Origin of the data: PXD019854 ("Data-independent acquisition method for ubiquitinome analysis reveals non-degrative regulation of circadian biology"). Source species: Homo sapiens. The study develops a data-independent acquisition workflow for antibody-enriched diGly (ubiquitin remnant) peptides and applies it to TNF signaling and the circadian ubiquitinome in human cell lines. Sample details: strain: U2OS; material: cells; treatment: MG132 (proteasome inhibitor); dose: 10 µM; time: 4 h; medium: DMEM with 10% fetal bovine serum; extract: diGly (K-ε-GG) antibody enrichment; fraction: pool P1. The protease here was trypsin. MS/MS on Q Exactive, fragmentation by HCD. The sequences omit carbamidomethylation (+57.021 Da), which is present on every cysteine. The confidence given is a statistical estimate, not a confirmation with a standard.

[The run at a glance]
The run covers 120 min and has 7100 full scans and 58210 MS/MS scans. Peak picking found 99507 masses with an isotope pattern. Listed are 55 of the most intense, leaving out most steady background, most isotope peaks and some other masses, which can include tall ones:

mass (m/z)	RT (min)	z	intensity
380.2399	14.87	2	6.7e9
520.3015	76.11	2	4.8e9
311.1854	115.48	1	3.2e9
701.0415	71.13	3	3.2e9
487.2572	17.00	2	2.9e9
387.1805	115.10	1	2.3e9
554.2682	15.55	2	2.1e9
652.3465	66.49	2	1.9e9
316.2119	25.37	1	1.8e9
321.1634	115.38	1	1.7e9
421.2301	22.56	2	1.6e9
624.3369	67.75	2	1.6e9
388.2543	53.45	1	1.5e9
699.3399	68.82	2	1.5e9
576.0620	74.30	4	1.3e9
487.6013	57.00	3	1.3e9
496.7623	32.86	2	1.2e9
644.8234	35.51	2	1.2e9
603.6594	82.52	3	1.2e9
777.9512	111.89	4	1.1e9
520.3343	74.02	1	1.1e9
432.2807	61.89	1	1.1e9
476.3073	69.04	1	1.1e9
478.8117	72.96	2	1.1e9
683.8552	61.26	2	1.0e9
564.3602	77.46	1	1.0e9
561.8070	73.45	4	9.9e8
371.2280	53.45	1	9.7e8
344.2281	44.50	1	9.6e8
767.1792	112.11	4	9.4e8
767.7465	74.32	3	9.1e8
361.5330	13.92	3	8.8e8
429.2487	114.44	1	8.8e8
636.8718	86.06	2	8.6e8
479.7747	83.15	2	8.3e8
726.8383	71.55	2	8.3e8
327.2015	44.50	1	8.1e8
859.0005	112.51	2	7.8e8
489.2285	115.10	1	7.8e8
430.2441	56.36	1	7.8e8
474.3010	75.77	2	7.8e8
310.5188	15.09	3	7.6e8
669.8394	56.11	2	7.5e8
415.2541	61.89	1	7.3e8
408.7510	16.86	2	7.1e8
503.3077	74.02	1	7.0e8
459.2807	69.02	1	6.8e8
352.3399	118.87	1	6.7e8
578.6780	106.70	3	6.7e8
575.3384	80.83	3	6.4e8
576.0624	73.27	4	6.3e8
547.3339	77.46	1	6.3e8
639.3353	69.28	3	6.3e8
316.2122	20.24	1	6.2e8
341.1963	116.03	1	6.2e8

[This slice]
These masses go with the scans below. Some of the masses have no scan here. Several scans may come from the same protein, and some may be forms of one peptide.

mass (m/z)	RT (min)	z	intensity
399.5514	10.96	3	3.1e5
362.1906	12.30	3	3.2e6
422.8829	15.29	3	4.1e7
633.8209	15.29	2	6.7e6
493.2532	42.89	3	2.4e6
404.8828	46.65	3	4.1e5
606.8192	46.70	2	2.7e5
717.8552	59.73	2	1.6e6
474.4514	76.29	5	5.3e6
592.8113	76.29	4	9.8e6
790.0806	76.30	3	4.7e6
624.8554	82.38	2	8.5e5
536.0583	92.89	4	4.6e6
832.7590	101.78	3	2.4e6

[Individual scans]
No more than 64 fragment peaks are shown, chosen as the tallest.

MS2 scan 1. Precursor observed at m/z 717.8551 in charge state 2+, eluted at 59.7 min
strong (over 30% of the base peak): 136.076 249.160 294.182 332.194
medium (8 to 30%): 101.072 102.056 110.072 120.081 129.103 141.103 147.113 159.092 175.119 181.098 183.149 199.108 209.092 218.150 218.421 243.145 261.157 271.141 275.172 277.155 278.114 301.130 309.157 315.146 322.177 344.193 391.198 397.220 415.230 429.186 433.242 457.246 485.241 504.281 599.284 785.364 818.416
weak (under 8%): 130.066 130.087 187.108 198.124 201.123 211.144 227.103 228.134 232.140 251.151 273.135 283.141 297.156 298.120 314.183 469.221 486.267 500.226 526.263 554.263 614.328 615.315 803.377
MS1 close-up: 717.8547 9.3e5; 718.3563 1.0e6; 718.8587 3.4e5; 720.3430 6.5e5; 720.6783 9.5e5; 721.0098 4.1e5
Peaks accounted for:
y2 +K[+114.0429]A	332.194
y3 +T	433.242
y4 +A	504.281
y6 +WQ	818.416
b2 +EP	227.103
b6	803.377
y2-H2O	314.183
y3-H2O	415.230
y4-H2O	486.267
y5-H2O	614.328
y5-NH3	615.315
b2-H2O	209.092
b3-H2O	322.177
b4-H2O	485.241
b5-H2O	599.284
b6-H2O	785.364
a1	102.056
a2	199.108
PL-CO internal	183.149
PL internal	211.144
LY-CO internal	249.160
NW-CO internal	273.135
LY internal	277.155
YN internal	278.114
NW internal	301.130
WQ internal	315.146
TK[+114.0429] internal	344.193
LYN internal	391.198
NWQ internal	429.186
NWQA internal	500.226
immonium Q	101.072
immonium Y	136.076
immonium W	159.092
Proposed sequence: EPLYNWQATK[+114.0429]A
Confidence: almost certain, 99%
Protein: BTB/POZ domain-containing protein 1 (BTBD1, Q9H0C5)

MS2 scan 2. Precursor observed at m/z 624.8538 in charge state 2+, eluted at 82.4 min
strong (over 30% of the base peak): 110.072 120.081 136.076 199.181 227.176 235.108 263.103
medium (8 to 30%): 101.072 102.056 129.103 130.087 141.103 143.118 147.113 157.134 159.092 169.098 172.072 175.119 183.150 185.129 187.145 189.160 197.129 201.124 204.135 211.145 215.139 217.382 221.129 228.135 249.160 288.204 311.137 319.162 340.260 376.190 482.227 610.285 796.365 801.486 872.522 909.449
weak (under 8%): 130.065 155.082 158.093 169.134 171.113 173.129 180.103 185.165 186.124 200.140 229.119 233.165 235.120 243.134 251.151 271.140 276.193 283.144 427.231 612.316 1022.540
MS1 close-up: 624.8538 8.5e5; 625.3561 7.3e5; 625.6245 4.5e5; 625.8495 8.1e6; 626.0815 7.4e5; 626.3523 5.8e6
Peaks accounted for:
y1 +K	147.113
y2 +G	204.135
y3 +D	319.162
y4 +Y	482.227
y6 +GA	610.285
y7 +W	796.365
y8 +I	909.449
y9 +I	1022.540
b2 +LI	227.176
b3 +I	340.260
y1-H2O	129.103
y1-NH3	130.087
y2-H2O	186.124
a2	199.181
immonium Y	136.076
immonium W	159.092
Proposed sequence: LIIIWGAYDGK
Confidence: almost certain, 99%
Protein: WD repeat-containing protein 5B (WDR5B, Q86VZ2)

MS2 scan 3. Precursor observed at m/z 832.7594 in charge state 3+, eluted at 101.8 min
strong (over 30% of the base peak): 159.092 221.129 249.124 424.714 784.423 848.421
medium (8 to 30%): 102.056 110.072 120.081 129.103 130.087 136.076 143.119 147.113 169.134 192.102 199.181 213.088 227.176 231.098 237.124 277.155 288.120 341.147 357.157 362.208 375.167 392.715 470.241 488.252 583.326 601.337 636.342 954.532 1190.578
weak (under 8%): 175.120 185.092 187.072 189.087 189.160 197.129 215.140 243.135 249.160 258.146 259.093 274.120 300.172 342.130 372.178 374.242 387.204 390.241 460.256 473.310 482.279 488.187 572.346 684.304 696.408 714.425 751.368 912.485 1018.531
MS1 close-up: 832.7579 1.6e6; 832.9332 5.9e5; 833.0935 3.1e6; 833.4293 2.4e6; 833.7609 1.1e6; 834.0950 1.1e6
Peaks accounted for:
y1 +K	147.113
y5	636.342
y6 +D	751.368
y7 +P	848.421
y7++	424.714
y9 +GI	1018.531
b2 +TS	189.087
b3 +W	375.167
b4 +L	488.252
b5 +I	601.337
b6 +L	714.425
y1-H2O	129.103
y1-NH3	130.087
y5-CH4SO	572.346
y7-CH4SO	784.423
y7-CH4SO++	392.715
y9-CH4SO	954.532
b3-H2O	357.157
b4-H2O	470.241
b5-H2O	583.326
b6-H2O	696.408
a4	460.256
PD-CO internal	185.092
EG internal	187.072
TL-H2O internal	197.129
LI-CO internal	199.181
PD internal	213.088
TL internal	215.140
LI internal	227.176
ET internal	231.098
LE internal	243.135
LY-CO internal	249.160
EE internal	259.093
SW internal	274.120
LY internal	277.155
TEG internal	288.120
WL internal	300.172
PDQ internal	341.147
LEE internal	372.178
SWL internal	387.204
ILY internal	390.241
immonium E	102.056
immonium Y	136.076
immonium W	159.092
Proposed sequence: TSWLILYLEETEGIPDQM[+15.9949]TLK
Confidence: almost certain, 99%
Protein: Kinase D-interacting substrate of 220 kDa (KIDINS220, Q9ULH0)
Another precursor seems to contribute: TFIIDYYFEVVQK (2+), giving b2 249.124, b3 362.208, y3 374.242, y4 473.310, y7 912.485, y9 1190.578

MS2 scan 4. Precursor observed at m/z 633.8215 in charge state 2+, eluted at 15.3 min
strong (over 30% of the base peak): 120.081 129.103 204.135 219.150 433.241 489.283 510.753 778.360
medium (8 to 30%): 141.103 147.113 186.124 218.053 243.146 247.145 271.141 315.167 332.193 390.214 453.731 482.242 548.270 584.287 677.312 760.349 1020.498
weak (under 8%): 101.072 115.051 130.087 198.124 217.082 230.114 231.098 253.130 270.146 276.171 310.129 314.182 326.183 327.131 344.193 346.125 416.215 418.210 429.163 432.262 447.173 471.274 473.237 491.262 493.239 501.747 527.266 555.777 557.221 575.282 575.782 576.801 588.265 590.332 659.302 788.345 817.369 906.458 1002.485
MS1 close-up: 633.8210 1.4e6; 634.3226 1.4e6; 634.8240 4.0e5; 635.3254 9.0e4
Peaks accounted for:
y1 +K	147.113
y2 +G	204.135
y3 +Q	332.193
y4 +T	433.241
y5 +D	548.270
y6 +E	677.312
y7 +T	778.360
y8 +K[+114.0429]	1020.498
y8++	510.753
y9++ +F	584.287
b2 +VF	247.145
b3 +K[+114.0429]	489.283
b4 +T	590.332
y1-H2O	129.103
y1-NH3	130.087
y2-H2O	186.124
y3-H2O	314.182
y3-NH3	315.167
y4-NH3	416.215
y6-H2O	659.302
y7-H2O	760.349
y8-H2O	1002.485
y8-H2O++	501.747
y9-H2O++	575.282
b3-H2O	471.274
b6-NH3	817.369
a2	219.150
DT internal	217.082
TQ internal	230.114
TE internal	231.098
K[+114.0429]T-H2O internal	326.183
K[+114.0429]T internal	344.193
TED internal	346.125
FK[+114.0429] internal	390.214
TEDT internal	447.173
K[+114.0429]TE internal	473.237
FK[+114.0429]T internal	491.262
K[+114.0429]TED internal	588.265
immonium Q	101.072
immonium F	120.081
Proposed sequence: VFK[+114.0429]TEDTQGK
Confidence: almost certain, 99%
Protein: Kinase D-interacting substrate of 220 kDa (KIDINS220, Q9ULH0)

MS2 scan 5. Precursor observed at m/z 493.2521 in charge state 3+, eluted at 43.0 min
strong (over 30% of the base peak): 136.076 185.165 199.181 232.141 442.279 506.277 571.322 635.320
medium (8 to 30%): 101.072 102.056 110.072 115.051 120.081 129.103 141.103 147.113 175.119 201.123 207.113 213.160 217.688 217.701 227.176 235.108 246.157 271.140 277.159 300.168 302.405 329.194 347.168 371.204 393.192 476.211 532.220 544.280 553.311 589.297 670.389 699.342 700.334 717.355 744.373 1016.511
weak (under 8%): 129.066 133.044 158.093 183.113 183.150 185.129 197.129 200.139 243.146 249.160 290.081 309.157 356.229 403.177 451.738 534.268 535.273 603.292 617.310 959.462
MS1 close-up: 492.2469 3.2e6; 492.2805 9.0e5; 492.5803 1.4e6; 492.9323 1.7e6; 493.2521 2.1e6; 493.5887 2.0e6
Peaks accounted for:
y1 +R	175.119
y2 +A	246.157
y3 +M[+15.9949]	393.192
y4 +L	506.277
y5 +E	635.320
b2 +VL	213.160
b5 +K[+114.0429]CE	744.373
y1-NH3	158.093
y3-CH4SO	329.194
y4-CH4SO	442.279
y5-CH4SO	571.322
y5-H2O	617.310
y5-H2O++	309.157
y6-CH4SO	670.389
y6-NH3	717.355
y8-CH4SO	959.462
a2	185.165
K[+114.0429]CE internal	532.220
immonium E	102.056
immonium C(cam)	133.044
Proposed sequence: VLK[+114.0429]CEVELM[+15.9949]AR
Confidence: highly likely, 85%
Protein: Kinase D-interacting substrate of 220 kDa (KIDINS220, Q9ULH0)

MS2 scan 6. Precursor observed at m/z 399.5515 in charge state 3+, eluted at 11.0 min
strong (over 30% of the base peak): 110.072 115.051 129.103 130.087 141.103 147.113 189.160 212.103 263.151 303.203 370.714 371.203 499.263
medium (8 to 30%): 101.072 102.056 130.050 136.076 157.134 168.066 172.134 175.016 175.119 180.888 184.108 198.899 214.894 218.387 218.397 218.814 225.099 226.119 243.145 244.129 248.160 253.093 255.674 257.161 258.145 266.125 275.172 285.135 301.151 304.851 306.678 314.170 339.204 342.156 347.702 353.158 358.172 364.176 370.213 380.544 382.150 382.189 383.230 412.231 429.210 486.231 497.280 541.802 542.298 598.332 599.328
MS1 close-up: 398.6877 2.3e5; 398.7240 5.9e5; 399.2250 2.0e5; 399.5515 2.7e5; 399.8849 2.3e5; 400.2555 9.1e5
Peaks accounted for:
y1 +K	147.113
y2 +Q	275.172
y3 +H	412.231
y4 +S	499.263
y5 +V	598.332
b2 +K[+114.0429]D	358.172
b3 +Q	486.231
y1-H2O	129.103
y1-NH3	130.087
y2-H2O	257.161
y2-NH3	258.145
y6-NH3++	347.702
SHQ internal	353.158
immonium Q	101.072
immonium H	110.072
Proposed sequence: K[+114.0429]DQLVSHQK
Confidence: almost certain, 99%
Protein: Zinc finger protein 268 (ZNF268, Q14587)

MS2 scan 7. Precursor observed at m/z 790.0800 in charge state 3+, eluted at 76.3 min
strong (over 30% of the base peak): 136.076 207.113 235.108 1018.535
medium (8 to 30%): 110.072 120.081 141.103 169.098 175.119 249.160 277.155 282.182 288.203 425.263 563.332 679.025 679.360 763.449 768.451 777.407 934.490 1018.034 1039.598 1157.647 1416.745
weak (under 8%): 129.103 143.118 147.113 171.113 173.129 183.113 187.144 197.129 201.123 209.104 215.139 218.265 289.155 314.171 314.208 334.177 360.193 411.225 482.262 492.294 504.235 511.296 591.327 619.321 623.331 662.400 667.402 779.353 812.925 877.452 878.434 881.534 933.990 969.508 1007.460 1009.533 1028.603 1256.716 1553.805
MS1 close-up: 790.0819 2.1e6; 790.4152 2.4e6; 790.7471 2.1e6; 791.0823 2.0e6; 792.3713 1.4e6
Peaks accounted for:
y1 +R	175.119
y2 +L	288.203
y3 +H	425.263
y4 +K[+114.0429]	667.402
y5 +T	768.451
y6 +L	881.534
y7 +F	1028.603
y8 +E	1157.647
y9 +V	1256.716
y10 +C	1416.745
y11 +H	1553.805
y11++	777.407
y12++ +A	812.925
y13++ +E	877.452
y14++ +L	933.990
y15++ +A	969.508
y16++ +P	1018.034
y16+++	679.025
b2 +YA	235.108
b3 +V	334.177
b9-H2O	934.490
a2	207.113
PA-CO internal	141.103
AV-CO internal	143.118
PA internal	169.098
AV internal	171.113
LT-CO internal	187.144
VP internal	197.129
AH internal	209.104
LT internal	215.139
PAL internal	282.182
ALE internal	314.171
PALE internal	411.225
PALEA internal	482.262
PALEAH internal	619.321
immonium H	110.072
immonium F	120.081
immonium Y	136.076
y16+++ isotope	679.360
y16++ isotope	1018.535
Proposed sequence: YAVPALEAHCVEFLTK[+114.0429]HLR
Confidence: almost certain, 99%
Protein: BTB/POZ domain-containing protein 1 (BTBD1, Q9H0C5)

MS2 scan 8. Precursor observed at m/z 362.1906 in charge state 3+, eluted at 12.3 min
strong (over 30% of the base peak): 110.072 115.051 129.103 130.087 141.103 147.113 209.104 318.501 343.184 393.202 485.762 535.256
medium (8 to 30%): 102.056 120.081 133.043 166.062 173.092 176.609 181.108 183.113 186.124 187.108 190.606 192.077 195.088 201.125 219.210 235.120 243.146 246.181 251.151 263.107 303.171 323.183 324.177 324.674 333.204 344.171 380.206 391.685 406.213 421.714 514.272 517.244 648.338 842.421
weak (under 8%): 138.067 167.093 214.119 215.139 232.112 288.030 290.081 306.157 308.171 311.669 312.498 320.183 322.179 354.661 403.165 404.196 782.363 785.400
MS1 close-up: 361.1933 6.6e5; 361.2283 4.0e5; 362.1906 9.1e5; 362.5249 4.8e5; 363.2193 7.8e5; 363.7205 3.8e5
Peaks accounted for:
y1 +K	147.113
y2 +V	246.181
y3 +C	406.213
y4 +E	535.256
y5 +L	648.338
y5++	324.674
y6 +H	785.400
y6++	393.202
y7 +G	842.421
y7++	421.714
y1-H2O	129.103
y1-NH3	130.087
y4-H2O	517.244
GHL internal	308.171
LEC internal	403.165
immonium E	102.056
immonium H	110.072
immonium C(cam)	133.043
Proposed sequence: K[+114.0429]GHLECVK
Confidence: almost certain, 99%
Protein: Kinase D-interacting substrate of 220 kDa (KIDINS220, Q9ULH0)

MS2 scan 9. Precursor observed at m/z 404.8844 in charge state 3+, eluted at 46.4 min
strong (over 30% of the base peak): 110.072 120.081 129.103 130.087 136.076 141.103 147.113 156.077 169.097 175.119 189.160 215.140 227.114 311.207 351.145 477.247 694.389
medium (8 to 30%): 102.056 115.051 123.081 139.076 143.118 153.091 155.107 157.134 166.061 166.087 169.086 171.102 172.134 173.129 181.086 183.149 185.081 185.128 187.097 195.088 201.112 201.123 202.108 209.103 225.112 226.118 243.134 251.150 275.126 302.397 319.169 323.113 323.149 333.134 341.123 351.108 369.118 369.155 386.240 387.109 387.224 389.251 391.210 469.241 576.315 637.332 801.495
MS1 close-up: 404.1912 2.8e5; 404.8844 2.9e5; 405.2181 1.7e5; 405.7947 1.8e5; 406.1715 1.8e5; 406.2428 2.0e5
Peaks accounted for:
y1 +H	156.077
y2 +A	227.114
y4 +LE	469.241
y6 +PA	637.332
y6++	319.169
b3 +K[+114.0429]YA	477.247
b4 +V	576.315
y2-H2O	209.103
y4-H2O++	226.118
immonium E	102.056
immonium H	110.072
immonium Y	136.076
Proposed sequence: K[+114.0429]YAVPALEAH
Confidence: almost certain, 99%
Protein: BTB/POZ domain-containing protein 1 (BTBD1, Q9H0C5) (or a close relative)

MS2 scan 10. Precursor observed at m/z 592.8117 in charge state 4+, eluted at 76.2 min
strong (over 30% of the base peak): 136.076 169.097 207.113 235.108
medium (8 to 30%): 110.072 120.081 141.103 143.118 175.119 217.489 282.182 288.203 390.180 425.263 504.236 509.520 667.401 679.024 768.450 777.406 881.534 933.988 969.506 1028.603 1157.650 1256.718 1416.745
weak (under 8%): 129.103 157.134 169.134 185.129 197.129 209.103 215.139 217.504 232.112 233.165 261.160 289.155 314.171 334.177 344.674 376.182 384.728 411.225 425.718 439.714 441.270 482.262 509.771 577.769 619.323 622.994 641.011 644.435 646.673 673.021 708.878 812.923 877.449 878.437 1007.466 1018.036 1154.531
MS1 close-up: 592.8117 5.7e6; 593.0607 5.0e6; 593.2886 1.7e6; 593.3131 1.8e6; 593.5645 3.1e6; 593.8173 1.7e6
The same neutral mass as scan 7, at another charge and at about the same time. Recurring here: scan 7's y10, y11++, y12++, y13++, y14++, y15++, y16++ and y16+++.
Peaks accounted for:
y1 +R	175.119
y2 +L	288.203
y3 +H	425.263
y4 +K[+114.0429]	667.401
y5 +T	768.450
y5++	384.728
y6 +L	881.534
y6++	441.270
y7 +F	1028.603
y8 +E	1157.650
y9 +V	1256.718
y10 +C	1416.745
y10++	708.878
y11++ +H	777.406
y12++ +A	812.923
y13++ +E	877.449
y14++ +L	933.988
y14+++	622.994
y15++ +A	969.506
y15+++	646.673
y16++ +P	1018.036
y16+++	679.024
y16++++	509.520
b2 +YA	235.108
b3 +V	334.177
a2	207.113
PA-CO internal	141.103
AL-CO internal	157.134
PA internal	169.097
VP-CO internal	169.134
AL internal	185.129
VP internal	197.129
AH internal	209.103
LT internal	215.139
FL-CO internal	233.165
FL internal	261.160
PAL internal	282.182
ALE internal	314.171
PALE internal	411.225
PALEA internal	482.262
PALEAH internal	619.323
immonium H	110.072
immonium F	120.081
immonium Y	136.076
y16++++ isotope	509.771
Proposed sequence: YAVPALEAHCVEFLTK[+114.0429]HLR
Confidence: almost certain, 99%
Protein: BTB/POZ domain-containing protein 1 (BTBD1, Q9H0C5)

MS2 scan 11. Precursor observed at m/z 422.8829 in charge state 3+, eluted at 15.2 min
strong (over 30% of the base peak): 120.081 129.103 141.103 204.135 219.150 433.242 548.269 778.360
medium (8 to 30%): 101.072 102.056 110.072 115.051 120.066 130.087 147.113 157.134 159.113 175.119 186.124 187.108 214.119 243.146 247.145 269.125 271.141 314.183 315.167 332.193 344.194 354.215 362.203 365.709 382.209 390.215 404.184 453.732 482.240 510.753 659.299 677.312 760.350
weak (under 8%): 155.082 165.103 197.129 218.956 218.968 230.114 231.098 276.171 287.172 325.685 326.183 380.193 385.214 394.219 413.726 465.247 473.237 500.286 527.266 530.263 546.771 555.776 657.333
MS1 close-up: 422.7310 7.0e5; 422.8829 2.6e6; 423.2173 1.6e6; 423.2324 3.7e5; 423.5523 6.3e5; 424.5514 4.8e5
The same neutral mass as scan 4, in a different charge state and at about the same time. Recurring here: scan 4's y1, y2, y3, y4, y5, y6, y7 and y8++.
Peaks accounted for:
y1 +K	147.113
y2 +G	204.135
y3 +Q	332.193
y4 +T	433.242
y5 +D	548.269
y6 +E	677.312
y7 +T	778.360
y8++ +K[+114.0429]	510.753
b2 +VF	247.145
y1-H2O	129.103
y1-NH3	130.087
y2-H2O	186.124
y2-NH3	187.108
y3-H2O	314.183
y3-NH3	315.167
y5-H2O	530.263
y6-H2O	659.299
y7-H2O	760.350
a2	219.150
TQ internal	230.114
TE internal	231.098
K[+114.0429]T-H2O internal	326.183
K[+114.0429]T internal	344.194
FK[+114.0429] internal	390.215
K[+114.0429]TE internal	473.237
immonium Q	101.072
immonium E	102.056
immonium F	120.081
Proposed sequence: VFK[+114.0429]TEDTQGK
Confidence: almost certain, 99%
Protein: Kinase D-interacting substrate of 220 kDa (KIDINS220, Q9ULH0)

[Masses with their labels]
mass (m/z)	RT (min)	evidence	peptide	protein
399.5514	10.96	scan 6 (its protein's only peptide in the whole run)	K[+114.0429]DQLVSHQK	ZNF268 (rests on one peptide)
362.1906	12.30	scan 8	K[+114.0429]GHLECVK	KIDINS220
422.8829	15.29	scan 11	VFK[+114.0429]TEDTQGK	KIDINS220
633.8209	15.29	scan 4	VFK[+114.0429]TEDTQGK	KIDINS220
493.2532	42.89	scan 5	VLK[+114.0429]CEVELM[+15.9949]AR	KIDINS220
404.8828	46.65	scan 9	K[+114.0429]YAVPALEAH	BTBD1 (or a close relative)
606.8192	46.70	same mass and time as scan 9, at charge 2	K[+114.0429]YAVPALEAH	BTBD1 (or a close relative)
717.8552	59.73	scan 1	EPLYNWQATK[+114.0429]A	BTBD1
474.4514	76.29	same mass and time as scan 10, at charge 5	YAVPALEAHCVEFLTK[+114.0429]HLR	BTBD1
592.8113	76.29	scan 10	YAVPALEAHCVEFLTK[+114.0429]HLR	BTBD1
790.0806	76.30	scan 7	YAVPALEAHCVEFLTK[+114.0429]HLR	BTBD1
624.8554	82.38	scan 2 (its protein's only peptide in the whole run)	LIIIWGAYDGK	WDR5B (rests on one peptide)
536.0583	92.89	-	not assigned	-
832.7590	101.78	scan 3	TSWLILYLEETEGIPDQM[+15.9949]TLK	KIDINS220

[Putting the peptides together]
- Scans 1, 7, 9 and 10: 3 peptides of BTB/POZ domain-containing protein 1 (BTBD1, Q9H0C5). These scans cover residues 43-53 and 157-176 of its 482 residues. 1 of the peptides could also come from a close relative.
- Scans 3, 4, 5, 8 and 11: 4 peptides of Kinase D-interacting substrate of 220 kDa (KIDINS220, Q9ULH0). These scans cover residues 180-187, 639-648, 744-754 and 979-999 of its 1771 residues.